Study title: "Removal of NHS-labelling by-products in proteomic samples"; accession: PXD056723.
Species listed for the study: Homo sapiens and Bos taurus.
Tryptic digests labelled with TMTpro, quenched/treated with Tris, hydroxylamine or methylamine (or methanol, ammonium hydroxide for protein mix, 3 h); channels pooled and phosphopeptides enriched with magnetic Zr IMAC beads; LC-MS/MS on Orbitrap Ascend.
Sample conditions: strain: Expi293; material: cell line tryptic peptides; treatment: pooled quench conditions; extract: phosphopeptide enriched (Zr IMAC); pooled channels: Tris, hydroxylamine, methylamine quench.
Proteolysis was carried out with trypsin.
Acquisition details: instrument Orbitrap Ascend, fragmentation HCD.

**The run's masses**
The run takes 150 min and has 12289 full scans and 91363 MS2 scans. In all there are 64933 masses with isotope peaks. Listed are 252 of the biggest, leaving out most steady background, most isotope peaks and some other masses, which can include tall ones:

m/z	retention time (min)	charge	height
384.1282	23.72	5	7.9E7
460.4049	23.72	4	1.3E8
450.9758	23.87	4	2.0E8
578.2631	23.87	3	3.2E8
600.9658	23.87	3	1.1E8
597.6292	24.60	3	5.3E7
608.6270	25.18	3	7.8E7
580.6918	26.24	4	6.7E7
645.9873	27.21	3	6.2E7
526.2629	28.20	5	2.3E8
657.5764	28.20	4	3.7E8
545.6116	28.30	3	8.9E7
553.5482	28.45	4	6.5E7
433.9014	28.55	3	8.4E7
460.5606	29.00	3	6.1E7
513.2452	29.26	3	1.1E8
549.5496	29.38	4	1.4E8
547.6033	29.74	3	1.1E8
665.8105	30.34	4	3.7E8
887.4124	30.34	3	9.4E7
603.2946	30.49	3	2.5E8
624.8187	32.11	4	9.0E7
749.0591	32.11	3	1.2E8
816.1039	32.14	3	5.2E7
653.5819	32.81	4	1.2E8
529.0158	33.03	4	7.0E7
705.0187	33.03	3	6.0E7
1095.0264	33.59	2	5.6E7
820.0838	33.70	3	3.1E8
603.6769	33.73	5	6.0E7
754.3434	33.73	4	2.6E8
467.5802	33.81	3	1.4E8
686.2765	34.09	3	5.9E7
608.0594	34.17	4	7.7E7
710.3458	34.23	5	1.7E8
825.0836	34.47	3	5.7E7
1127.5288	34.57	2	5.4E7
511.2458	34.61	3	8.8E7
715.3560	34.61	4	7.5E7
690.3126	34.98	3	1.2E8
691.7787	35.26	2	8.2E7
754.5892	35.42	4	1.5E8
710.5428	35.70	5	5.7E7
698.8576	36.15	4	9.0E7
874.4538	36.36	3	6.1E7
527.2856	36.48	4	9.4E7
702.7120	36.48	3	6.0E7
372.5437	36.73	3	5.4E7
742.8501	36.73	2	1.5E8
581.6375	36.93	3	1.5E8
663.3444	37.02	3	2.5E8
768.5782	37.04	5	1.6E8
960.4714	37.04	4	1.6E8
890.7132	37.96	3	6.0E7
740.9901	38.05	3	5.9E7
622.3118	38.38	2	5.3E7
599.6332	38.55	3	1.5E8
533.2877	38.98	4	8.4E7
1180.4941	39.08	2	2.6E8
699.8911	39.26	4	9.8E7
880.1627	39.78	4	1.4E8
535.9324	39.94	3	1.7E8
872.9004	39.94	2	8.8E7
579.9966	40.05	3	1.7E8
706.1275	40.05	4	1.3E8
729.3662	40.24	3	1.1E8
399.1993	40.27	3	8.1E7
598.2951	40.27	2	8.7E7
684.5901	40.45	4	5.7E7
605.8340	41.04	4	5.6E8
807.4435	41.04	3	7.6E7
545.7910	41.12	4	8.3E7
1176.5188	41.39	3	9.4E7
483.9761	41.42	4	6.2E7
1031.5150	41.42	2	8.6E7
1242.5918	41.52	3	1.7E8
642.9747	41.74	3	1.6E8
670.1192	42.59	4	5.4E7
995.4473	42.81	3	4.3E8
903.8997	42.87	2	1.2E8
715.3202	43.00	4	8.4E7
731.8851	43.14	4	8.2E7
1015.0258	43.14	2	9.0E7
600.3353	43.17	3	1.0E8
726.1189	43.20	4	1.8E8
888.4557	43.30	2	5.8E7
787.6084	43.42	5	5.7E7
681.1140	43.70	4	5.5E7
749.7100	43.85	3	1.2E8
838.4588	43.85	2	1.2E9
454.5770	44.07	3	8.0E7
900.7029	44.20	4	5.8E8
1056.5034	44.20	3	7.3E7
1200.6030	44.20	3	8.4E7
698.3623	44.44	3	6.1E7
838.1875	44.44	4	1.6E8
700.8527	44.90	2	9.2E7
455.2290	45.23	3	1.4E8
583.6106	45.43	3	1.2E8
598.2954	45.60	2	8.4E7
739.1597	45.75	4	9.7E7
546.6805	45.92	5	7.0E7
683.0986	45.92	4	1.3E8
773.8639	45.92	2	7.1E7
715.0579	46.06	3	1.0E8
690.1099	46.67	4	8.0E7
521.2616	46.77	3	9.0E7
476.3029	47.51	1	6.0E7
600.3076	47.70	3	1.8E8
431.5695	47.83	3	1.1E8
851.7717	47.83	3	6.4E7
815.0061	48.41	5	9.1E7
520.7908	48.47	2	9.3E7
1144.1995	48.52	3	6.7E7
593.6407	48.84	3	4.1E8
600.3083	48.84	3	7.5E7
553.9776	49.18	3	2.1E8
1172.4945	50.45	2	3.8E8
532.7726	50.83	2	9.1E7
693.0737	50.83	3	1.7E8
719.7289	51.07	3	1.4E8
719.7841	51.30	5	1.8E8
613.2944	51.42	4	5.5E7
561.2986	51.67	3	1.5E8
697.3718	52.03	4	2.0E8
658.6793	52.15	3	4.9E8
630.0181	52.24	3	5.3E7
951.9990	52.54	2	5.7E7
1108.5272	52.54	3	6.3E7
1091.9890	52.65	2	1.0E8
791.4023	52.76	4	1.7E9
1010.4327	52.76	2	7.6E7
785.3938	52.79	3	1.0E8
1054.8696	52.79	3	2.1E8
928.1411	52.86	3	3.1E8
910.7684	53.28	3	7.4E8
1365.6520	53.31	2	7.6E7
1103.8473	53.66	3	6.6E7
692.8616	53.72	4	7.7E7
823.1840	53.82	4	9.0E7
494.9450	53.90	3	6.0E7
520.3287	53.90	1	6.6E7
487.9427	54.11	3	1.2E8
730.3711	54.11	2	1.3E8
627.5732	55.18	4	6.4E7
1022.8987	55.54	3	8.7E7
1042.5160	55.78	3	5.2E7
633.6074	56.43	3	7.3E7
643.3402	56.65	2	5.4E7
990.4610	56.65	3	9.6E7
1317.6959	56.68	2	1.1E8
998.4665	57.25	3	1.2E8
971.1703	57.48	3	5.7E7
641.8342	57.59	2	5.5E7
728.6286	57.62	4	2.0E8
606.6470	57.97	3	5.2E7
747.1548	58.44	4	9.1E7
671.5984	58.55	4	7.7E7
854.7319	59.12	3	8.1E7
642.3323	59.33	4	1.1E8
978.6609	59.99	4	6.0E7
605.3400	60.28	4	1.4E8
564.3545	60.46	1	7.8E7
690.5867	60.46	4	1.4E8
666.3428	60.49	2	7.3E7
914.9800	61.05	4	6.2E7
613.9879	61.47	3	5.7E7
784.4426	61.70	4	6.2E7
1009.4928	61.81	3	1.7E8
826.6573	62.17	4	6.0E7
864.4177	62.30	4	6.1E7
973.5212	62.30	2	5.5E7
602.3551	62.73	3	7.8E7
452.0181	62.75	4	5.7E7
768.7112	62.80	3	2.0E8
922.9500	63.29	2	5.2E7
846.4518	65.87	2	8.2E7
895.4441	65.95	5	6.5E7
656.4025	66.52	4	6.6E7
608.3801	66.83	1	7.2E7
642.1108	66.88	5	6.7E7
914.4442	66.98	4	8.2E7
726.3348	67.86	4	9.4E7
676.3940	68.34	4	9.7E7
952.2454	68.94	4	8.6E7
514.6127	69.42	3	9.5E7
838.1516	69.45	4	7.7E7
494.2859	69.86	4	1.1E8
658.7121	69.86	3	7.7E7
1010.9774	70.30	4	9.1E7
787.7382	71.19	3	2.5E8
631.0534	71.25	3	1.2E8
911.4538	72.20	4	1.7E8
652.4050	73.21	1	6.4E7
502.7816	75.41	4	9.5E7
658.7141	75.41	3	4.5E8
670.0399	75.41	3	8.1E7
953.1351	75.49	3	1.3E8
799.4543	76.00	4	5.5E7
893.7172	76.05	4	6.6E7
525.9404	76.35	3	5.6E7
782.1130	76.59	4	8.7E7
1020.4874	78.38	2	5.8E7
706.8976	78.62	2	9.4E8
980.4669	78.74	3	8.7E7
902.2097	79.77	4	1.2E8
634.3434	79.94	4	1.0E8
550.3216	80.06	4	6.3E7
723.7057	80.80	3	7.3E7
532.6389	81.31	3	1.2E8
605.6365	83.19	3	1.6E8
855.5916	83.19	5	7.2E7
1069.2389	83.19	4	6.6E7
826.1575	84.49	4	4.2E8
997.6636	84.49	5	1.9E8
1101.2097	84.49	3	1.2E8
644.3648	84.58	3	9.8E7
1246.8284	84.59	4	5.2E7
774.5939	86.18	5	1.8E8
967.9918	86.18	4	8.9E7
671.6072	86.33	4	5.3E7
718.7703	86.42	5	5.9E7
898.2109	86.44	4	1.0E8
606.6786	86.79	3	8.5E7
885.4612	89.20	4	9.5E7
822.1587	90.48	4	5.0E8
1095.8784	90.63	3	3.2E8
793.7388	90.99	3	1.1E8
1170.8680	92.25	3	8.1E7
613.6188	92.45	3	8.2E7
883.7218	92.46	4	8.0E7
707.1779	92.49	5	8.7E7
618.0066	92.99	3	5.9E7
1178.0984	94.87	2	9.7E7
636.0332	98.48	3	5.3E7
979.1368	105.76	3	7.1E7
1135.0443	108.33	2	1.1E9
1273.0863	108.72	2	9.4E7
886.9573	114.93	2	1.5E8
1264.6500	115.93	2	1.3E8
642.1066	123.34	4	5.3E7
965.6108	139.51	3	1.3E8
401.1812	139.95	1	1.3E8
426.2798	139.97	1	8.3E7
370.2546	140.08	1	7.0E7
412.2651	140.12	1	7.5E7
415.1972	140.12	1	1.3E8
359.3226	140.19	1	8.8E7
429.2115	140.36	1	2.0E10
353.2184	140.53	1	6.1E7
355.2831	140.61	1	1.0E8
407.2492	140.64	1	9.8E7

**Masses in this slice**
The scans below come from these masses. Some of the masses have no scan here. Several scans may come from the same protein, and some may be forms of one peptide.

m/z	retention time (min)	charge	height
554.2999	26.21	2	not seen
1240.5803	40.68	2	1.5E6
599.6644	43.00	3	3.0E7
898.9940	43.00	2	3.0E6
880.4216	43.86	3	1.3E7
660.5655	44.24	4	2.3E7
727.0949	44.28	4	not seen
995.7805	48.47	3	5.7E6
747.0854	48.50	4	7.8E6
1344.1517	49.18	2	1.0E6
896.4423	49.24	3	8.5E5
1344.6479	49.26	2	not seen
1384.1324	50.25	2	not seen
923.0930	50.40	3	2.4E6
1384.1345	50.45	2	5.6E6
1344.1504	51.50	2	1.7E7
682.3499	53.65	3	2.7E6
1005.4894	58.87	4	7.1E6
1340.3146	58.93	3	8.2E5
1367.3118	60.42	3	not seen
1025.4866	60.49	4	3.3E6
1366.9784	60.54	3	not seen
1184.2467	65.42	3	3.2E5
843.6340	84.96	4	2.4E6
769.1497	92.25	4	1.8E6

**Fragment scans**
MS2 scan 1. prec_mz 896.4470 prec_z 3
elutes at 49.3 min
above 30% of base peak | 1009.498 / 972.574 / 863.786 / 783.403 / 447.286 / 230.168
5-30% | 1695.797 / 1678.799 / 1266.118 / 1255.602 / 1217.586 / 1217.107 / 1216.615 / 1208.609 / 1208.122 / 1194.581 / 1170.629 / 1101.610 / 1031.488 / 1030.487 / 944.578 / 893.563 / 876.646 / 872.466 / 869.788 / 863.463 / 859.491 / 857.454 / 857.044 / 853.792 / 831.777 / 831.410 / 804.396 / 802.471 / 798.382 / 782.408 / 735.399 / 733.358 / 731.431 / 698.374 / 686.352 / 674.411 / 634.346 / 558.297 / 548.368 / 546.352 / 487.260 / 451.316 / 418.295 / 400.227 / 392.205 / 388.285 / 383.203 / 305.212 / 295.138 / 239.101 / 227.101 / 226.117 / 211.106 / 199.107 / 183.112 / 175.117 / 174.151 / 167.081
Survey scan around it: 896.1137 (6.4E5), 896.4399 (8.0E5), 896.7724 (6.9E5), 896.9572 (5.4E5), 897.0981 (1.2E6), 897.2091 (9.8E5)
Likeliest peptide: (tmtpro)-LQQGAGLES(ph)PQGQPEPGAASPQR
Match probability: 0.90
Alternative assignments: none found
From: Coiled-coil domain-containing protein 86 (CCDC86, Q9H6F5)
Peaks accounted for: 175.117 [y1]; 199.107 [internal PE-CO]; 226.117 [internal PQ]; 227.101 [internal PE]; 305.212 [tag ion]; 383.203 [y3-NH3]; 392.205 [y8++]; 400.227 [y3]; 418.295 [b1]; 487.260 [y4]; 546.352 [b2]; 558.297 [y5]; 674.411 [b3]; 686.352 [y7]; 731.431 [b4]; 783.403 [y8]; 802.471 [b5]; 859.491 [b6]; 863.786 [prec-H3PO4+++]; 944.578 [a7]; 972.574 [b7]; 1009.498 [y10]; 1101.610 [b8]; 1170.629 [b9-H3PO4]; 1194.581 [y12]; 1678.799 [b13]

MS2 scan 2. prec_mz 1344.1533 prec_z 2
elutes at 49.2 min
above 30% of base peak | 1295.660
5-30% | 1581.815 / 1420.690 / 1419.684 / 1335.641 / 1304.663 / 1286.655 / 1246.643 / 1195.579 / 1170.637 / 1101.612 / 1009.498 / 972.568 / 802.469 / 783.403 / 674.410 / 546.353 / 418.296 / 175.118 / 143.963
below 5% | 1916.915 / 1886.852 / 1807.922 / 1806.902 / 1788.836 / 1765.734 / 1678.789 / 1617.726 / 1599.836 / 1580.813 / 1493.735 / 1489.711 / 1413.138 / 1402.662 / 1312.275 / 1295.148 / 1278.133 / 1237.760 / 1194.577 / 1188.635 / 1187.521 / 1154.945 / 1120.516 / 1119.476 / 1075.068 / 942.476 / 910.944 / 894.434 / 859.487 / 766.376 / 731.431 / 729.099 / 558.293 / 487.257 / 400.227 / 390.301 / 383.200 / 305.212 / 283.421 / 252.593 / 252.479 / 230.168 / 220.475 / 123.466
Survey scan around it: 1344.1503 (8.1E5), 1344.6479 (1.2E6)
The same neutral mass as scan 1, at another charge and at about the same time. The peaks in common include scan 1's b13, y1, y3, y4, y5, y8, y10 and y12.
Likeliest peptide: (tmtpro)-LQQGAGLES(ph)PQGQPEPGAASPQR
Match probability: 0.99
Alternative assignments: none found
From: Coiled-coil domain-containing protein 86 (CCDC86, Q9H6F5)
Peaks accounted for: 175.118 [y1]; 305.212 [tag ion]; 383.200 [y3-NH3]; 390.301 [a1]; 400.227 [y3]; 418.296 [b1]; 487.257 [y4]; 546.353 [b2]; 558.293 [y5]; 674.410 [b3]; 731.431 [b4]; 766.376 [y8-NH3]; 783.403 [y8]; 802.469 [b5]; 859.487 [b6]; 894.434 [y9-H2O]; 972.568 [b7]; 1009.498 [y10]; 1101.612 [b8]; 1170.637 [b9-H3PO4]; 1194.577 [y12]; 1335.641 [prec-NH3++]; 1402.662 [y14-NH3]; 1419.684 [y14]; 1420.690 [y14 isotope]; 1580.813 [b13-H3PO4]; 1678.789 [b13]; 1806.902 [b15-H3PO4]

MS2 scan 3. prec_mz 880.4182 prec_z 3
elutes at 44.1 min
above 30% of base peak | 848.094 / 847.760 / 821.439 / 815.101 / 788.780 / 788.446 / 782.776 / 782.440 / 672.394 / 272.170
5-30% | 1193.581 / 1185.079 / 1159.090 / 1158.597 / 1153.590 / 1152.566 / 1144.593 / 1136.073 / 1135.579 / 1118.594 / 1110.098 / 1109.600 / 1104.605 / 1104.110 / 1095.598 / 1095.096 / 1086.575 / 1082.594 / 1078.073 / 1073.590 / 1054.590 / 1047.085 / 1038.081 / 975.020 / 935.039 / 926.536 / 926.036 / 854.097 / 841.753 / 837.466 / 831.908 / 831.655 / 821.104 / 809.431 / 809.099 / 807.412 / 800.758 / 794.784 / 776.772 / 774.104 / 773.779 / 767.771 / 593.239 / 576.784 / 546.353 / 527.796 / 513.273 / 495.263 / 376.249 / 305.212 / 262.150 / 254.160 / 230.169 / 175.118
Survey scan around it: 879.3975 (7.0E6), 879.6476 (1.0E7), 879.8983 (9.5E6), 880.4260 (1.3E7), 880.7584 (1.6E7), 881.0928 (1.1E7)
Likeliest peptide: (tmtpro)-AGLGS(ph)PERPPK(tmtpro)TS(ph)PGS(ph)PR
Match probability: 0.80
Alternative assignments: (tmtpro)-AGLGS(ph)PERPPK(tmtpro)T(ph)SPGS(ph)PR (confidence 0.05)
Same sequence; the site is what is uncertain.
From: Coiled-coil domain-containing protein 86 (CCDC86, Q9H6F5)
Fragments explained for the leading candidate: 175.118 [y1]; 254.160 [y2-H2O]; 272.170 [y2]; 305.212 [tag ion]; 376.249 [b1]; 495.263 [y5-H3PO4]; 527.796 [b8-H3PO4++]; 546.353 [b3]; 576.784 [b8++]; 593.239 [y5]; 672.394 [b5-H3PO4]; 847.760 [prec-H3PO4+++]; 848.094 [prec-H3PO4+++ isotope]; 975.020 [b13-H3PO4++]; 1054.590 [b8-H3PO4]; 1152.566 [b8]

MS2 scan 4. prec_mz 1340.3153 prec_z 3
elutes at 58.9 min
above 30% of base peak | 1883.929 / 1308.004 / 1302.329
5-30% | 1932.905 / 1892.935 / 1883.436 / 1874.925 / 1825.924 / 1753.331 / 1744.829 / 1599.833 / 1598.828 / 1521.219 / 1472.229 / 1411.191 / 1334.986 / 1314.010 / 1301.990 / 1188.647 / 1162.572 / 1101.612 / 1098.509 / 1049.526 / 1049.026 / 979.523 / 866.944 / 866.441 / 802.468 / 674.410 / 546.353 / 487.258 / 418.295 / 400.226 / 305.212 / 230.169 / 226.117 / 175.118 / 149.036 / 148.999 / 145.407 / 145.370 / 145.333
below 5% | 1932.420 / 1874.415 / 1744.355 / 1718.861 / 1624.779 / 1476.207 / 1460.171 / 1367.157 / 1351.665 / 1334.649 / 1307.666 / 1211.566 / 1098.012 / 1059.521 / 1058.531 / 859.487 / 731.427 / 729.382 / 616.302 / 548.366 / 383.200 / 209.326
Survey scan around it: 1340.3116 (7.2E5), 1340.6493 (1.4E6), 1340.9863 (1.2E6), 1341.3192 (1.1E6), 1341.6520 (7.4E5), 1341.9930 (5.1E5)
Against scan 1, this peptide measures about 1331.60 Da heavier. Shared peaks include scan 1's b3, b4, b5, b6, b8, y1, y3 and y4.
Likeliest peptide: (tmtpro)-LQQGAGLESPQGQPEPGAAS(ph)PQRQQDLHLESPQR
Match probability: 0.99
Alternative assignments: none found
From: Coiled-coil domain-containing protein 86 (CCDC86, Q9H6F5)
Peaks accounted for: 175.118 [y1]; 226.117 [internal PGA]; 305.212 [tag ion]; 383.200 [y3-NH3]; 400.226 [y3]; 418.295 [b1]; 487.258 [y4]; 546.353 [b2]; 616.302 [y5]; 674.410 [b3]; 729.382 [y6]; 731.427 [b4]; 802.468 [b5]; 859.487 [b6]; 866.441 [y7]; 979.523 [y8]; 1049.026 [y19-H3PO4++]; 1098.012 [y19++]; 1098.509 [y19++ isotope]; 1101.612 [b8]; 1188.647 [b9]; 1307.666 [prec-H3PO4+++]; 1334.649 [prec-NH3+++]; 1334.986 [prec-NH3+++ isotope]; 1367.157 [y25-H3PO4++]; 1598.828 [b13]; 1599.833 [b13 isotope]

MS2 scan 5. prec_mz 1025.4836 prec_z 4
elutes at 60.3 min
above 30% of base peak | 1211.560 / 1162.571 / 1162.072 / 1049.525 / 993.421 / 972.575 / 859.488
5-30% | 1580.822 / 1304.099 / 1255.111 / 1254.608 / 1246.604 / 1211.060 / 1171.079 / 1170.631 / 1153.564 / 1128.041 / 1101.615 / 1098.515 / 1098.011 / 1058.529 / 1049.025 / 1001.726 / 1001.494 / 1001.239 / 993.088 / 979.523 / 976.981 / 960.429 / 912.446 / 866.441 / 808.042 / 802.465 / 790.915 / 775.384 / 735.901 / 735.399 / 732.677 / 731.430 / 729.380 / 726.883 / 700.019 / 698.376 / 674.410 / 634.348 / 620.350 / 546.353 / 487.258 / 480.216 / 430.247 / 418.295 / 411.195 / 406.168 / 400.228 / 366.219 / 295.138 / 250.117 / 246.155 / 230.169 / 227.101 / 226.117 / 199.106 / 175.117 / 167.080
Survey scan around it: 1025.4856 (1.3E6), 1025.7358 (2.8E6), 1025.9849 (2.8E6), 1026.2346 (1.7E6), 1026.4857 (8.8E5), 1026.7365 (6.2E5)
Relative to scan 4, this peptide measures about 79.98 Da heavier. Shared peaks include scan 4's b8, y1, y3, y4, y6, y7, y8 and y19++.
Likeliest peptide: (tmtpro)-LQQGAGLES(ph)PQGQPEPGAAS(ph)PQRQQDLHLESPQR
Match probability: 0.99
Alternative assignments: none found
From: Coiled-coil domain-containing protein 86 (CCDC86, Q9H6F5)
Peaks accounted for: 175.117 [y1]; 226.117 [internal PGA]; 400.228 [y3]; 411.195 [internal PQGQ]; 418.295 [b1]; 487.258 [y4]; 546.353 [b2]; 674.410 [b3]; 729.380 [y6]; 731.430 [b4]; 802.465 [b5]; 859.488 [b6]; 866.441 [y7]; 972.575 [b7]; 979.523 [y8]; 1049.025 [y19-H3PO4++]; 1049.525 [y19-H3PO4++ isotope]; 1098.011 [y19++]; 1098.515 [y19++ isotope]; 1101.615 [b8]; 1162.072 [y21-H3PO4++]; 1162.571 [y21-H3PO4++ isotope]; 1170.631 [b9-H3PO4]; 1211.060 [y21++]; 1211.560 [y21++ isotope]; 1254.608 [y23-H3PO4++]; 1580.822 [b13-H3PO4]

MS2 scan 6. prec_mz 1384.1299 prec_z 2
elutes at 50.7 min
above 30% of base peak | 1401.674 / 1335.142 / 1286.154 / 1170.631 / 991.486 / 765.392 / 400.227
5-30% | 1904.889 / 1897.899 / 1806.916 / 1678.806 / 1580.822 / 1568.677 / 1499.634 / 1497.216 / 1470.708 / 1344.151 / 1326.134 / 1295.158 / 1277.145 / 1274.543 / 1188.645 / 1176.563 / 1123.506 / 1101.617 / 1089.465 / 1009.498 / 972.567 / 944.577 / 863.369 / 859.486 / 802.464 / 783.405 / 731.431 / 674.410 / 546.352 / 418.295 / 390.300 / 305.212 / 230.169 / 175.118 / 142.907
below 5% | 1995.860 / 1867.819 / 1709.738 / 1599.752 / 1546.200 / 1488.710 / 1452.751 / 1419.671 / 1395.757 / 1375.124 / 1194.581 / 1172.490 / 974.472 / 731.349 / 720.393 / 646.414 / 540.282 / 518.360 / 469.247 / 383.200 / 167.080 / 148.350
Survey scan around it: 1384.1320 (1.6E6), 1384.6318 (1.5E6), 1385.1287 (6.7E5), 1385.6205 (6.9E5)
Against scan 1, the neutral mass is about 79.93 Da heavier. Shared peaks include scan 1's b4, b5, b6, b7, b8, b13, y1 and y3.
Likeliest peptide: (tmtpro)-LQQGAGLES(ph)PQGQPEPGAAS(ph)PQR
Match probability: 0.99
Alternative assignments: none found
From: Coiled-coil domain-containing protein 86 (CCDC86, Q9H6F5)
Peaks accounted for: 175.118 [y1]; 305.212 [tag ion]; 383.200 [y3-NH3]; 390.300 [a1]; 400.227 [y3]; 418.295 [b1]; 469.247 [y4-H3PO4]; 518.360 [a2]; 540.282 [y5-H3PO4]; 546.352 [b2]; 646.414 [a3]; 674.410 [b3]; 731.431 [b4]; 765.392 [y8-H3PO4]; 802.464 [b5]; 859.486 [b6]; 863.369 [y8]; 944.577 [a7]; 972.567 [b7]; 991.486 [y10-H3PO4]; 1089.465 [y10]; 1101.617 [b8]; 1170.631 [b9-H3PO4]; 1176.563 [y12-H3PO4]; 1274.543 [y12]; 1335.142 [prec-H3PO4++]; 1375.124 [prec-H2O++]; 1401.674 [y14-H3PO4]; 1452.751 [b12-H3PO4]; 1568.677 [y15-H3PO4]; 1580.822 [b13-H3PO4]; 1678.806 [b13]; 1806.916 [b15-H3PO4]; 1867.819 [y18-H3PO4]; 1904.889 [b15]; 1995.860 [y20-H3PO4]

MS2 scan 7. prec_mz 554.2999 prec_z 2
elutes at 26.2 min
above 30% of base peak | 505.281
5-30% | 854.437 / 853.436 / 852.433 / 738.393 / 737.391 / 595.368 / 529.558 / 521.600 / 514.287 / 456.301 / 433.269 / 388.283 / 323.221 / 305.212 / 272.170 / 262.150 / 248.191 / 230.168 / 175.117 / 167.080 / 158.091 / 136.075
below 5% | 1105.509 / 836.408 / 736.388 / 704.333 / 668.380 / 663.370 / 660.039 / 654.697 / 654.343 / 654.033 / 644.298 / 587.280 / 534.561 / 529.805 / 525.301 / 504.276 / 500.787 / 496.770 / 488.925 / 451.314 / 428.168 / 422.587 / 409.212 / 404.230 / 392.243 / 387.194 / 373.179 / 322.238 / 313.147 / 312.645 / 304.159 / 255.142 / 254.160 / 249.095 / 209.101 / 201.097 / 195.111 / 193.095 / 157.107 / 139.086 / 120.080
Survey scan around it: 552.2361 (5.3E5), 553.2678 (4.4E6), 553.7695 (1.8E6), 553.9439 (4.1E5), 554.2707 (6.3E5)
Likeliest peptide: unidentified

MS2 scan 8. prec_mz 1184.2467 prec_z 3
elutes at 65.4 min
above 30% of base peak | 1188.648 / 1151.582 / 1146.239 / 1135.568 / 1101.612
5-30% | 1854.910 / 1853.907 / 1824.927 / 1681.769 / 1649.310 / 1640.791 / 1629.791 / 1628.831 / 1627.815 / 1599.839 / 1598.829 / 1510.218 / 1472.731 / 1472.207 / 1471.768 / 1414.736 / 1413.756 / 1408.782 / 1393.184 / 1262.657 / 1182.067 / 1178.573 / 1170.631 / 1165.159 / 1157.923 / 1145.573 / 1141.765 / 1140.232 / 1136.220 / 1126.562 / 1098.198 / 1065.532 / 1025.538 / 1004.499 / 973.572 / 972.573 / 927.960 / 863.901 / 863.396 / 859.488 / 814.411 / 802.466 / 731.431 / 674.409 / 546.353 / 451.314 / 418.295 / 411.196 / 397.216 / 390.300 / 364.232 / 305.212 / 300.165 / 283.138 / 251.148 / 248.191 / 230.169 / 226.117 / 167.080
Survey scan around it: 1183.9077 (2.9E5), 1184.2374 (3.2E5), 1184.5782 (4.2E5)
Relative to scan 4, the neutral mass is about 468.21 Da lighter. Recurring here: scan 4's b2, b3, b4, b5, b6, b8, b9 and b13.
Likeliest peptide: (tmtpro)-LQQGAGLESPQGQPEPGAAS(ph)PQRQQDLHLE
Match probability: 0.90
Alternative assignments: none found
From: Coiled-coil domain-containing protein 86 (CCDC86, Q9H6F5)
Peaks accounted for: 226.117 [internal PGA]; 283.138 [internal PQG]; 305.212 [tag ion]; 364.232 [internal LHL]; 390.300 [a1]; 411.196 [internal PQGQ]; 418.295 [b1]; 546.353 [b2]; 674.409 [b3]; 731.431 [b4]; 802.466 [b5]; 859.488 [b6]; 972.573 [b7]; 973.572 [b7 isotope]; 1101.612 [b8]; 1151.582 [prec-H3PO4+++]; 1170.631 [b9-H2O]; 1188.648 [b9]; 1413.756 [b11]; 1598.829 [b13]; 1599.839 [b13 isotope]; 1824.927 [b15]; 1854.910 [y17-H3PO4]

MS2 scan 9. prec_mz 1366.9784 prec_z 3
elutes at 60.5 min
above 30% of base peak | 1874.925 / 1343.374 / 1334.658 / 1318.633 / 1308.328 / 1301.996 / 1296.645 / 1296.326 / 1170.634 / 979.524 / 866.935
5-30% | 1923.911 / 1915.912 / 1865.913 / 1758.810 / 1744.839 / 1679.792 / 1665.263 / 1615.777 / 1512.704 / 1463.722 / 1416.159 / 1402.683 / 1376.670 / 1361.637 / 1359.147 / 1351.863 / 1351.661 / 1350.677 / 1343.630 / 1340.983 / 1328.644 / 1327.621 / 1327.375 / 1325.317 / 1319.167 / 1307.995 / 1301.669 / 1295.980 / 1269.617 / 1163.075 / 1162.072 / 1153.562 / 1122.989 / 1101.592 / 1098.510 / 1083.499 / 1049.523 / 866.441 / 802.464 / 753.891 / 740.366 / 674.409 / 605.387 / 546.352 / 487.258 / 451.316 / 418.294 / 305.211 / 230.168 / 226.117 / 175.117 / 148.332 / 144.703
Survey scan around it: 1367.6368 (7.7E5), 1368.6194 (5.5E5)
Same neutral mass as scan 5, at another charge and at about the same time. Recurring here: scan 5's b1, b2, b3, b5, y1, y4, y7 and y8.
Likeliest peptide: (tmtpro)-LQQGAGLES(ph)PQGQPEPGAAS(ph)PQRQQDLHLESPQR
Match probability: 0.90
Alternative assignments: none found
From: Coiled-coil domain-containing protein 86 (CCDC86, Q9H6F5)
Peaks accounted for: 175.117 [y1]; 226.117 [internal PGA]; 305.211 [tag ion]; 418.294 [b1]; 487.258 [y4]; 546.352 [b2]; 674.409 [b3]; 753.891 [y12++]; 802.464 [b5]; 866.441 [y7]; 979.524 [y8]; 1162.072 [y21-H3PO4++]; 1170.634 [b9-H3PO4]; 1318.633 [y24-H3PO4++]; 1350.677 [y11]; 1416.159 [y25++]; 1758.810 [b14-NH3]

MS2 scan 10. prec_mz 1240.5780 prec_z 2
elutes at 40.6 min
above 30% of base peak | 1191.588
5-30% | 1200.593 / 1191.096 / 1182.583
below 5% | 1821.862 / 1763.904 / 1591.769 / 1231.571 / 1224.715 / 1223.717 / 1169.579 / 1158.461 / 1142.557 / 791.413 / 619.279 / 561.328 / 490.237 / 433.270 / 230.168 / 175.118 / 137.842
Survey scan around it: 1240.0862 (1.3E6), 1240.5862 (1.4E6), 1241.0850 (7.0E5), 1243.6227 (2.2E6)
Likeliest peptide: (tmtpro)-QQTEK(tmtpro)PES(ph)EDEWER selected as M+1
Match probability: 0.90
Alternative assignments: none found
From: Pre-mRNA-splicing factor ATP-dependent RNA helicase DHX16 (DHX16, O60231)
Peaks accounted for: 175.118 [y1]; 433.270 [b1]; 490.237 [y3]; 561.328 [b2]; 619.279 [y4]; 791.413 [b4]; 1158.461 [y9-H3PO4]; 1191.096 [prec-H3PO4++]; 1191.588 [prec-H3PO4++ isotope]; 1223.717 [b5]; 1224.715 [b5 isotope]; 1231.571 [prec-NH3++]

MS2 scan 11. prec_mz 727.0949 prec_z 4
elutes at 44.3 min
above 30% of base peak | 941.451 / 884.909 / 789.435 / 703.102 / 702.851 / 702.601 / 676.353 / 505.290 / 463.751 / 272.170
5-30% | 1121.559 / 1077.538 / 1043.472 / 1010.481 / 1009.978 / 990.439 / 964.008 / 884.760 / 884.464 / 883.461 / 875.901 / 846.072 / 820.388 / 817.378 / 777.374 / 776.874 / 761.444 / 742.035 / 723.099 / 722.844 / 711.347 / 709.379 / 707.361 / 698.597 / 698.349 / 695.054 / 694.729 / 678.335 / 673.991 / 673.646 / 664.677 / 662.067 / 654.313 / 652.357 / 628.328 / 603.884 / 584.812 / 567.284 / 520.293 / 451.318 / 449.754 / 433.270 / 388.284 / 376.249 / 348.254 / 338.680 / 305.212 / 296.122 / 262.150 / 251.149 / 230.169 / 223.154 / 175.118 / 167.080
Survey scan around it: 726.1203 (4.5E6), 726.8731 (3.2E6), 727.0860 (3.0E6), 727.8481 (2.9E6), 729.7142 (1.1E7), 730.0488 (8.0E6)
Likeliest peptide: (tmtpro)-QQDLHLESPQRQPEYSPES(ph)PR
Match probability: 0.90
Alternative assignments: (tmtpro)-QQDLHLESPQRQPEYS(ph)PESPR (confidence 0.10)
Same sequence; the site is what is uncertain.
From: Coiled-coil domain-containing protein 86 (CCDC86, Q9H6F5)
Fragments explained for the leading candidate: 175.118 [y1]; 223.154 [internal LH-CO]; 251.149 [internal LH]; 272.170 [y2]; 305.212 [tag ion]; 433.270 [b1]; 463.751 [b5++]; 520.293 [b6++]; 567.284 [y5-H3PO4]; 584.812 [b7++]; 628.328 [b8++]; 654.313 [y6-H3PO4]; 676.353 [b3]; 702.601 [prec-H3PO4++++]; 702.851 [prec-H3PO4++++ isotope]; 703.102 [prec-H3PO4++++ 2nd isotope]; 722.844 [prec-NH3++++]; 723.099 [prec-NH3++++ isotope]; 761.444 [a4]; 776.874 [y13-H3PO4++]; 777.374 [y13-H3PO4++ isotope]; 789.435 [b4]; 817.378 [y7-H3PO4]; 820.388 [y14-H3PO4++]; 884.909 [y15-H3PO4++]; 941.451 [y16-H3PO4++]; 990.439 [y16++]; 1009.978 [y17-H3PO4++]; 1010.481 [y17-H3PO4++ isotope]; 1043.472 [y9-H3PO4]; 1077.538 [b15++]

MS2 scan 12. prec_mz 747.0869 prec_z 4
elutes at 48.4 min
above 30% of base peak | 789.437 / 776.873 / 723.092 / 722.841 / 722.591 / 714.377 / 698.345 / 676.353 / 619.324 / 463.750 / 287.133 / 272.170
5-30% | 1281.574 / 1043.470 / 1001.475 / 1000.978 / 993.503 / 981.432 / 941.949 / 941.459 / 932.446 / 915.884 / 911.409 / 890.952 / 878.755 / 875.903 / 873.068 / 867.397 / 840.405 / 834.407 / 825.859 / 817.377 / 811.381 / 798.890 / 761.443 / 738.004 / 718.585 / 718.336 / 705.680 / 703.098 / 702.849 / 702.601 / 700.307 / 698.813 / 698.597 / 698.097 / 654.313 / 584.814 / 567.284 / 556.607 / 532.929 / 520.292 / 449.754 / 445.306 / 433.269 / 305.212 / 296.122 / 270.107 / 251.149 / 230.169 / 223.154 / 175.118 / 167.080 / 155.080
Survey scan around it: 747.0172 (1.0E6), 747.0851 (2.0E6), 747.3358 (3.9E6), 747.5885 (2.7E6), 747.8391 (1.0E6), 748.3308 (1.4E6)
Against scan 11, the neutral mass is about 79.97 Da heavier. The peaks in common include scan 11's b1, b3, b4, b5++, b6++, b7++, y1 and y2.
Likeliest peptide: (tmtpro)-QQDLHLES(ph)PQRQPEYSPES(ph)PR
Match probability: 0.90
Alternative assignments: (tmtpro)-QQDLHLES(ph)PQRQPEYS(ph)PESPR (confidence 0.05)
Same sequence; the site is what is uncertain.
From: Coiled-coil domain-containing protein 86 (CCDC86, Q9H6F5)
Fragments explained for the leading candidate: 175.118 [y1]; 223.154 [internal LH-CO]; 251.149 [internal LH]; 272.170 [y2]; 305.212 [tag ion]; 433.269 [b1]; 463.750 [b5++]; 520.292 [b6++]; 567.284 [y5-H3PO4]; 584.814 [b7++]; 619.324 [b8-H3PO4++]; 654.313 [y6-H3PO4]; 676.353 [b3]; 722.591 [prec-H3PO4++++]; 722.841 [prec-H3PO4++++ isotope]; 723.092 [prec-H3PO4++++ 2nd isotope]; 761.443 [a4]; 776.873 [y13-H3PO4++]; 789.437 [b4]; 817.377 [y7-H3PO4]; 825.859 [y13++]; 981.432 [y16-H3PO4++]; 1043.470 [y9-H3PO4]

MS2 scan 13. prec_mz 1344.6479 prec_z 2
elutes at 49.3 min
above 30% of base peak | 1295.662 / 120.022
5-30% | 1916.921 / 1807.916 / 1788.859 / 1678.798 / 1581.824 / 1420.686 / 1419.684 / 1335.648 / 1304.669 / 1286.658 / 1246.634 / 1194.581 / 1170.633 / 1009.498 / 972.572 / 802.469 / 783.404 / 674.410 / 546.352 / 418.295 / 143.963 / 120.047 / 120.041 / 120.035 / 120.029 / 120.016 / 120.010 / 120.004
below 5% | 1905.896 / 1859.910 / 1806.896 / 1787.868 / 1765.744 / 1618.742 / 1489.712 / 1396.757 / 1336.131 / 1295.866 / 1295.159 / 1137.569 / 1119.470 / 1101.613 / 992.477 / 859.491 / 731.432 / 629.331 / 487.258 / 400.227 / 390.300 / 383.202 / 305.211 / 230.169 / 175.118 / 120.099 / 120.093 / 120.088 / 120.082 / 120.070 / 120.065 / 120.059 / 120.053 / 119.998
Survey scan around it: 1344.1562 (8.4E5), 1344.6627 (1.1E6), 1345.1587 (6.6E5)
Likeliest peptide: (tmtpro)-LQQGAGLES(ph)PQGQPEPGAASPQR selected as M+1
Match probability: 0.85
Alternative assignments: (tmtpro)-LQQGAGLES(ph)PQ(deam)GQPEPGAASPQR (confidence 0.10)
Deamidation and a 13C precursor both add about 1 Da.
From: Coiled-coil domain-containing protein 86 (CCDC86, Q9H6F5)
Fragments explained for the leading candidate: 175.118 [y1]; 305.211 [tag ion]; 383.202 [y3-NH3]; 390.300 [a1]; 400.227 [y3]; 418.295 [b1]; 487.258 [y4]; 546.352 [b2]; 629.331 [y6]; 674.410 [b3]; 731.432 [b4]; 783.404 [y8]; 802.469 [b5]; 859.491 [b6]; 972.572 [b7]; 992.477 [y10-NH3]; 1009.498 [y10]; 1101.613 [b8]; 1170.633 [b9-H3PO4]; 1194.581 [y12]; 1295.159 [prec-H3PO4++]; 1295.662 [prec-H3PO4++ isotope]; 1419.684 [y14]; 1420.686 [y14 isotope]; 1678.798 [b13]

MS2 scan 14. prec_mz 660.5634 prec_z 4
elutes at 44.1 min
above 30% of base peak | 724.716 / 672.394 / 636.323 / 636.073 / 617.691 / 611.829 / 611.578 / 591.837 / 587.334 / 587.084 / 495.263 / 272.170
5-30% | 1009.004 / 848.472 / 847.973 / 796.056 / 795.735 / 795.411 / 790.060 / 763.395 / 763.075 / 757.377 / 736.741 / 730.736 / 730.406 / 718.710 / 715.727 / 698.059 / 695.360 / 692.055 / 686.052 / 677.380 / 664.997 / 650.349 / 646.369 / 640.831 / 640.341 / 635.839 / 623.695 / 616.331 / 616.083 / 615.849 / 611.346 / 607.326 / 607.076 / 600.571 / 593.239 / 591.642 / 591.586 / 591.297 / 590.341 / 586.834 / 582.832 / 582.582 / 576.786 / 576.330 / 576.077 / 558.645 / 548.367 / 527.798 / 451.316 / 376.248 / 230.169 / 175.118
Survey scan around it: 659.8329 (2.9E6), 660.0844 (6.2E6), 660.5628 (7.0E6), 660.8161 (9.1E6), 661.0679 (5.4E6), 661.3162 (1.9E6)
Likeliest peptide: (tmtpro)-AGLGS(ph)PERPPK(tmtpro)TS(ph)PGS(ph)PR
Match probability: 0.80
Alternative assignments: (tmtpro)-AGLGS(ph)PERPPK(tmtpro)T(ph)SPGS(ph)PR (confidence 0.05)
Same sequence; the site is what is uncertain.
From: Coiled-coil domain-containing protein 86 (CCDC86, Q9H6F5)
Fragments explained for the leading candidate: 175.118 [y1]; 272.170 [y2]; 376.248 [b1]; 495.263 [y5-H3PO4]; 527.798 [b8-H3PO4++]; 576.330 [b9-H3PO4++]; 576.786 [b8++]; 593.239 [y5]; 636.073 [prec-H3PO4++++]; 636.323 [prec-H3PO4++++ isotope]; 672.394 [b5-H3PO4]; 695.360 [y10-H3PO4++]

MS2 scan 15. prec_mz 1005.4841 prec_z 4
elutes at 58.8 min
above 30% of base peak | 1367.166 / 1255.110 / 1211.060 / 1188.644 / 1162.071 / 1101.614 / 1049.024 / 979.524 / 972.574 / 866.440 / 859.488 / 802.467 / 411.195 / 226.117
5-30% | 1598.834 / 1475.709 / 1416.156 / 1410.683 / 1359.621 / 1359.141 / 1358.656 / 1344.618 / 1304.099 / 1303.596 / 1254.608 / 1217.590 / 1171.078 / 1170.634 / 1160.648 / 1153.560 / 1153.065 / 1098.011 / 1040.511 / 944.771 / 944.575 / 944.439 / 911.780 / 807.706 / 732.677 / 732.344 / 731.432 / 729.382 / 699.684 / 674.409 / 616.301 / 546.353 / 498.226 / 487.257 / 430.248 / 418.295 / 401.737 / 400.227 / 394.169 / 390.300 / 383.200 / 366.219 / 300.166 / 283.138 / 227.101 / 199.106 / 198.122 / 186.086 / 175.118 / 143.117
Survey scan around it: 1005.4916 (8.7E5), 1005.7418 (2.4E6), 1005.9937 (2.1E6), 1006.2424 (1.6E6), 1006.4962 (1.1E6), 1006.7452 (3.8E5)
The same neutral mass as scan 4, at another charge and at about the same time. Recurring here: scan 4's y1, y3, y4, y5, y6, y7, y8 and y19++.
Likeliest peptide: (tmtpro)-LQQGAGLESPQGQPEPGAAS(ph)PQRQQDLHLESPQR
Match probability: 0.99
Alternative assignments: none found
From: Coiled-coil domain-containing protein 86 (CCDC86, Q9H6F5)
Peaks accounted for: 175.118 [y1]; 186.086 [internal QG]; 198.122 [internal PQ-CO]; 199.106 [internal PE-CO]; 226.117 [internal PQ]; 227.101 [internal PE]; 283.138 [internal PQG]; 383.200 [y3-NH3]; 390.300 [a1]; 400.227 [y3]; 411.195 [internal PQGQ]; 418.295 [b1]; 487.257 [y4]; 546.353 [b2]; 616.301 [y5]; 674.409 [b3]; 729.382 [y6]; 731.432 [b4]; 732.344 [y19+++]; 732.677 [y19+++ isotope]; 802.467 [b5]; 807.706 [y21+++]; 859.488 [b6]; 866.440 [y7]; 944.439 [y25+++]; 944.575 [a7]; 944.771 [y25+++ isotope]; 972.574 [b7]; 979.524 [y8]; 1049.024 [y19-H3PO4++]; 1098.011 [y19++]; 1101.614 [b8]; 1160.648 [a9]; 1162.071 [y21-H3PO4++]; 1170.634 [b9-H2O]; 1188.644 [b9]; 1211.060 [y21++]; 1254.608 [y23-H3PO4++]; 1255.110 [y23-H3PO4++ isotope]; 1303.596 [y23++]; 1304.099 [y23++ isotope]; 1367.166 [y25-H3PO4++]; 1410.683 [y26-H3PO4++]; 1416.156 [y25++]; 1598.834 [b13]

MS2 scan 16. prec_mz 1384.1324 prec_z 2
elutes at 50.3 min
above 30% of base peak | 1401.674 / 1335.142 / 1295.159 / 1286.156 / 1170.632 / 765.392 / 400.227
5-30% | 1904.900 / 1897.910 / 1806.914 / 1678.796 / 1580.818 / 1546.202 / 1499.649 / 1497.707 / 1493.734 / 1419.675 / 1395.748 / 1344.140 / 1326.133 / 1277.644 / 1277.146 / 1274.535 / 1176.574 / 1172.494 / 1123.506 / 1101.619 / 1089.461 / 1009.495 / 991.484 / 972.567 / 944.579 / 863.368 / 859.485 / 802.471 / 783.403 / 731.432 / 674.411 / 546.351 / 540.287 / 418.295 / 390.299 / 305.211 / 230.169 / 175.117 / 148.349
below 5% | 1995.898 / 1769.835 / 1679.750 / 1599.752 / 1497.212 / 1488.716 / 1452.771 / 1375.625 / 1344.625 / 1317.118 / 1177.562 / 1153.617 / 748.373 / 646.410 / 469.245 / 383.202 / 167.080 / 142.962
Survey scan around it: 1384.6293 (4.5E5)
Same precursor as scan 6 and at about the same time. Recurring here: scan 6's b8, b13, b15, y1, y3, y8, y10 and y12.
Likeliest peptide: (tmtpro)-LQQGAGLES(ph)PQGQPEPGAAS(ph)PQR
Match probability: 0.99
Alternative assignments: none found
From: Coiled-coil domain-containing protein 86 (CCDC86, Q9H6F5)
Peaks accounted for: 175.117 [y1]; 305.211 [tag ion]; 383.202 [y3-NH3]; 390.299 [a1]; 400.227 [y3]; 418.295 [b1]; 469.245 [y4-H3PO4]; 540.287 [y5-H3PO4]; 546.351 [b2]; 646.410 [a3]; 674.411 [b3]; 731.432 [b4]; 765.392 [y8-H3PO4]; 802.471 [b5]; 859.485 [b6]; 863.368 [y8]; 944.579 [a7]; 972.567 [b7]; 991.484 [y10-H3PO4]; 1089.461 [y10]; 1101.619 [b8]; 1170.632 [b9-H3PO4]; 1176.574 [y12-H3PO4]; 1274.535 [y12]; 1335.142 [prec-H3PO4++]; 1375.625 [prec-NH3++]; 1395.748 [b11-H3PO4]; 1401.674 [y14-H3PO4]; 1452.771 [b12-H3PO4]; 1493.734 [b11]; 1499.649 [y14]; 1580.818 [b13-H3PO4]; 1678.796 [b13]; 1806.914 [b15-H3PO4]; 1904.900 [b15]

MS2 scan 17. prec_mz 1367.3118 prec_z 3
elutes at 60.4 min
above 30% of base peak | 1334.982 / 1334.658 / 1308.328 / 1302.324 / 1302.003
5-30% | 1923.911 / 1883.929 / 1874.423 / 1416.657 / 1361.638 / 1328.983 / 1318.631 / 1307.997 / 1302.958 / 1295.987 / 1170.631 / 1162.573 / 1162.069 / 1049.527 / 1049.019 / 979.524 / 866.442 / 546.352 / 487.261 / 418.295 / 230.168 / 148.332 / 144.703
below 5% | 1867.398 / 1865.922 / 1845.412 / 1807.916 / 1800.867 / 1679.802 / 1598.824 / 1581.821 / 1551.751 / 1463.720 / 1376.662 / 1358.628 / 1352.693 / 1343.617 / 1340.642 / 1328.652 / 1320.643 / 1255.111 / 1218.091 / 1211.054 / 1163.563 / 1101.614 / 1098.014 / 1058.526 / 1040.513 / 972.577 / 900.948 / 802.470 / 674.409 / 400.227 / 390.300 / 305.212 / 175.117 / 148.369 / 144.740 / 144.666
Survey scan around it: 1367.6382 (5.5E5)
Likeliest peptide: (tmtpro)-LQQGAGLES(ph)PQGQPEPGAAS(ph)PQRQQDLHLESPQR selected as M+1
Match probability: 0.45
Alternative assignments: (tmtpro)-LQQGAGLES(ph)PQGQ(deam)PEPGAAS(ph)PQRQQDLHLESPQR (confidence 0.35); (tmtpro)-LQQGAGLES(ph)PQ(deam)GQPEPGAAS(ph)PQRQQDLHLESPQR (confidence 0.10)
Deamidation and a 13C precursor both add about 1 Da.
From: Coiled-coil domain-containing protein 86 (CCDC86, Q9H6F5)
Fragments explained for the leading candidate: 175.117 [y1]; 305.212 [tag ion]; 390.300 [a1]; 400.227 [y3]; 418.295 [b1]; 487.261 [y4]; 546.352 [b2]; 674.409 [b3]; 802.470 [b5]; 866.442 [y7]; 900.948 [y15-H3PO4++]; 972.577 [b7]; 979.524 [y8]; 1049.019 [y19-H3PO4++]; 1049.527 [y19-H3PO4++ isotope]; 1098.014 [y19++]; 1101.614 [b8]; 1162.069 [y21-H3PO4++]; 1162.573 [y21-H3PO4++ isotope]; 1170.631 [b9-H3PO4]; 1211.054 [y21++]; 1318.631 [y24-H3PO4++]; 1358.628 [y24-H2O++]

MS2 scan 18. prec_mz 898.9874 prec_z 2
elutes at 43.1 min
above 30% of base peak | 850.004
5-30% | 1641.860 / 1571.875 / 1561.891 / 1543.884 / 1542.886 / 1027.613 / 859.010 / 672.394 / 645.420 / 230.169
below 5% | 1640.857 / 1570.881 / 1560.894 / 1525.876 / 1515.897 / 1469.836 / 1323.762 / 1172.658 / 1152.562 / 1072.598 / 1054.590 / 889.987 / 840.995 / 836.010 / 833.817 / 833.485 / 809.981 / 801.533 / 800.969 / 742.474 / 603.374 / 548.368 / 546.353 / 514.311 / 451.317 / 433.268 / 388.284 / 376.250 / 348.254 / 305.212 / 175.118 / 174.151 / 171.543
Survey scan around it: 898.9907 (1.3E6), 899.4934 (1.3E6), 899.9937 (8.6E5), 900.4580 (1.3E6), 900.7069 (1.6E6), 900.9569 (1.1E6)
Likeliest peptide: (tmtpro)-AGLGS(ph)PERPPK(tmtpro)
Match probability: 0.99
Alternative assignments: none found
From: Coiled-coil domain-containing protein 86 (CCDC86, Q9H6F5)
Peaks accounted for: 305.212 [tag ion]; 348.254 [a1]; 376.250 [b1]; 433.268 [b2]; 451.317 [y1]; 514.311 [y6++]; 546.353 [b3]; 548.368 [y2]; 603.374 [b4]; 645.420 [y3]; 672.394 [b5-H3PO4]; 850.004 [prec-H3PO4++]; 889.987 [prec-H2O++]; 1027.613 [y6]; 1054.590 [b8-H3PO4]; 1152.562 [b8]; 1323.762 [y10-H3PO4]

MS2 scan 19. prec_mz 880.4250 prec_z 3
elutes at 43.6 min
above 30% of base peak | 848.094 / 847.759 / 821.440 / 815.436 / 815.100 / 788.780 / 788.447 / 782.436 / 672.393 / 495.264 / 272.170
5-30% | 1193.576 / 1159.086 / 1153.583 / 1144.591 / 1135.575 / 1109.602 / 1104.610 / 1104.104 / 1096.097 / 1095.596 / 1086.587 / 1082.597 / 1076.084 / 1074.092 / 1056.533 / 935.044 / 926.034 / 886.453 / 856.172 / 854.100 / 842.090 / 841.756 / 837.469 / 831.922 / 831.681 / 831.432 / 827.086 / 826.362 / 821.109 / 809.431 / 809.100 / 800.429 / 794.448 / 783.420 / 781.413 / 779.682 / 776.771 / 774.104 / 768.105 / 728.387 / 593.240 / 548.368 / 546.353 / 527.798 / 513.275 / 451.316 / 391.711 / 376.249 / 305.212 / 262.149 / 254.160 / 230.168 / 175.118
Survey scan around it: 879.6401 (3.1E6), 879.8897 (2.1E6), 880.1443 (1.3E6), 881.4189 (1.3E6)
Likeliest peptide: (tmtpro)-AGLGS(ph)PERPPK(tmtpro)TS(ph)PGS(ph)PR
Match probability: 0.80
Alternative assignments: (tmtpro)-AGLGS(ph)PERPPK(tmtpro)T(ph)SPGS(ph)PR (confidence 0.05)
Same sequence; the site is what is uncertain.
From: Coiled-coil domain-containing protein 86 (CCDC86, Q9H6F5)
Fragments explained for the leading candidate: 175.118 [y1]; 254.160 [y2-H2O]; 272.170 [y2]; 305.212 [tag ion]; 376.249 [b1]; 495.264 [y5-H3PO4]; 527.798 [b8-H3PO4++]; 546.353 [b3]; 593.240 [y5]; 672.393 [b5-H3PO4]; 847.759 [prec-H3PO4+++]; 848.094 [prec-H3PO4+++ isotope]; 886.453 [y13-H3PO4++]

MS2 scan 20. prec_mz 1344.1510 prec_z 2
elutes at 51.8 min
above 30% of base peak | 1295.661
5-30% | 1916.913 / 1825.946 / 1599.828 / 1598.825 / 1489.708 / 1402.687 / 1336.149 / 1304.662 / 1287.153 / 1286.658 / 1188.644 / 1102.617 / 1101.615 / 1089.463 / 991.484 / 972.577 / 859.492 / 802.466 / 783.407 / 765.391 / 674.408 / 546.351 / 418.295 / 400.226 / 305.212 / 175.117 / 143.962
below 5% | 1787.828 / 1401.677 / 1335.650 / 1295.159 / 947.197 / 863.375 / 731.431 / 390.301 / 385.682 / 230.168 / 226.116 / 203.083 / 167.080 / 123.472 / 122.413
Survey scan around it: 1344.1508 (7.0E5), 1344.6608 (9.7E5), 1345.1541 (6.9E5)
The same precursor as scan 2, but 3 min later. A modification may sit on another residue here, which would move the fragments between the two sites. Recurring here: that scan's b3, b4, b5, b6, b7, b8, y1 and y3.
Likeliest peptide: (tmtpro)-LQQGAGLESPQGQPEPGAAS(ph)PQR
Match probability: 0.99
Alternative assignments: none found
From: Coiled-coil domain-containing protein 86 (CCDC86, Q9H6F5)
Peaks accounted for: 175.117 [y1]; 226.116 [internal PQ]; 305.212 [tag ion]; 390.301 [a1]; 400.226 [y3]; 418.295 [b1]; 546.351 [b2]; 674.408 [b3]; 731.431 [b4]; 765.391 [y8-H3PO4]; 802.466 [b5]; 859.492 [b6]; 863.375 [y8]; 972.577 [b7]; 991.484 [y10-H3PO4]; 1089.463 [y10]; 1101.615 [b8]; 1102.617 [b8 isotope]; 1188.644 [b9]; 1295.159 [prec-H3PO4++]; 1335.650 [prec-NH3++]; 1336.149 [prec-NH3++ isotope]; 1401.677 [y14-H3PO4]; 1598.825 [b13]; 1599.828 [b13 isotope]

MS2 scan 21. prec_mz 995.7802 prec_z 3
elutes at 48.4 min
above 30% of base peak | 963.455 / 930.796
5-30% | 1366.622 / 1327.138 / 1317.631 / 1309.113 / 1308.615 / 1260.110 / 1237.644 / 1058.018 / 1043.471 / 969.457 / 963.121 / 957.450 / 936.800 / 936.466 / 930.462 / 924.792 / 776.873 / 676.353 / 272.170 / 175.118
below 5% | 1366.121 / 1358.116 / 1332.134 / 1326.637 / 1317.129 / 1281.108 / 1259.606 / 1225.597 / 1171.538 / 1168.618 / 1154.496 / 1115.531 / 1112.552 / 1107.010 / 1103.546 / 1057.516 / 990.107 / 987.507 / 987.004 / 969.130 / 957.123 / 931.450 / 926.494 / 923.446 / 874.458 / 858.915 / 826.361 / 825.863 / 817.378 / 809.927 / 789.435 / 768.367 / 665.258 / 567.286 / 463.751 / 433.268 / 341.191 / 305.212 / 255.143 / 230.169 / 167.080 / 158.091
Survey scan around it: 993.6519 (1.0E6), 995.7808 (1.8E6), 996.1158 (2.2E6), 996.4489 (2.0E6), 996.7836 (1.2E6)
Same neutral mass as scan 12, in a different charge state and at about the same time. Recurring here: scan 12's b1, b3, b4, b5++, y1, y2 and y13++.
Likeliest peptide: (tmtpro)-QQDLHLES(ph)PQRQPEYSPES(ph)PR
Match probability: 0.99
Alternative assignments: none found
From: Coiled-coil domain-containing protein 86 (CCDC86, Q9H6F5)
Peaks accounted for: 158.091 [y1-NH3]; 175.118 [y1]; 255.143 [y2-NH3]; 272.170 [y2]; 305.212 [tag ion]; 341.191 [y3-H3PO4]; 433.268 [b1]; 463.751 [b5++]; 567.286 [y5-H3PO4]; 665.258 [y5]; 676.353 [b3]; 776.873 [y13-H3PO4++]; 789.435 [b4]; 809.927 [b11-H3PO4++]; 817.378 [y7-H3PO4]; 825.863 [y13++]; 826.361 [y13++ isotope]; 858.915 [b11++]; 926.494 [b5]; 963.121 [prec-H3PO4+++]; 963.455 [prec-H3PO4+++ isotope]; 987.004 [b14-H3PO4++]; 987.507 [b14-H3PO4++ isotope]; 990.107 [prec-NH3+++]; 1043.471 [y9-H3PO4]; 1168.618 [b7]; 1171.538 [y10-H3PO4]; 1237.644 [b8-H3PO4]

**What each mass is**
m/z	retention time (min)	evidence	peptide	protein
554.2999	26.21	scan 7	unknown	-
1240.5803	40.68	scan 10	(tmtpro)-QQTEK(tmtpro)PES(ph)EDEWER selected as M+1	DHX16
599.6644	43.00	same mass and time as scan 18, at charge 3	(tmtpro)-AGLGS(ph)PERPPK(tmtpro)	CCDC86
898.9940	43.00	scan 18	(tmtpro)-AGLGS(ph)PERPPK(tmtpro)	CCDC86
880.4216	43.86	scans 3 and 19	(tmtpro)-AGLGS(ph)PERPPK(tmtpro)TS(ph)PGS(ph)PR (site uncertain)	CCDC86
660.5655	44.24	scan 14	(tmtpro)-AGLGS(ph)PERPPK(tmtpro)TS(ph)PGS(ph)PR (site uncertain)	CCDC86
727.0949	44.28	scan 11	(tmtpro)-QQDLHLESPQRQPEYSPES(ph)PR (site uncertain)	CCDC86
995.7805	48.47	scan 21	(tmtpro)-QQDLHLES(ph)PQRQPEYSPES(ph)PR	CCDC86
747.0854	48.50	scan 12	(tmtpro)-QQDLHLES(ph)PQRQPEYSPES(ph)PR (site uncertain)	CCDC86
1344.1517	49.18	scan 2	(tmtpro)-LQQGAGLES(ph)PQGQPEPGAASPQR	CCDC86
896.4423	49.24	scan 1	(tmtpro)-LQQGAGLES(ph)PQGQPEPGAASPQR	CCDC86
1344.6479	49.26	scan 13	(tmtpro)-LQQGAGLES(ph)PQGQPEPGAASPQR selected as M+1	CCDC86
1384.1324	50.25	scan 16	(tmtpro)-LQQGAGLES(ph)PQGQPEPGAAS(ph)PQR	CCDC86
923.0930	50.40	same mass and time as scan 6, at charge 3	(tmtpro)-LQQGAGLES(ph)PQGQPEPGAAS(ph)PQR	CCDC86
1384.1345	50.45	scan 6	(tmtpro)-LQQGAGLES(ph)PQGQPEPGAAS(ph)PQR	CCDC86
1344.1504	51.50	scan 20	(tmtpro)-LQQGAGLESPQGQPEPGAAS(ph)PQR	CCDC86
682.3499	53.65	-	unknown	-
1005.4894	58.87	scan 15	(tmtpro)-LQQGAGLESPQGQPEPGAAS(ph)PQRQQDLHLESPQR	CCDC86
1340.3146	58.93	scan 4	(tmtpro)-LQQGAGLESPQGQPEPGAAS(ph)PQRQQDLHLESPQR	CCDC86
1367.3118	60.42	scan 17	(tmtpro)-LQQGAGLES(ph)PQGQPEPGAAS(ph)PQRQQDLHLESPQR selected as M+1 (uncertain)	CCDC86
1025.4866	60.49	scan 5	(tmtpro)-LQQGAGLES(ph)PQGQPEPGAAS(ph)PQRQQDLHLESPQR	CCDC86
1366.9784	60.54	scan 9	(tmtpro)-LQQGAGLES(ph)PQGQPEPGAAS(ph)PQRQQDLHLESPQR	CCDC86
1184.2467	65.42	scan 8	(tmtpro)-LQQGAGLESPQGQPEPGAAS(ph)PQRQQDLHLE	CCDC86
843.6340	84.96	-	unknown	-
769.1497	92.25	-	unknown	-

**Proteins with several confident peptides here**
- Scans 1, 2, 3, 4, 5, 6, 8, 9, 11, 12, 13, 14, 15, 16, 17, 18, 19, 20 and 21: 6 peptides of Coiled-coil domain-containing protein 86 (CCDC86, Q9H6F5). These scans cover residues 54-115 of its 360 residues.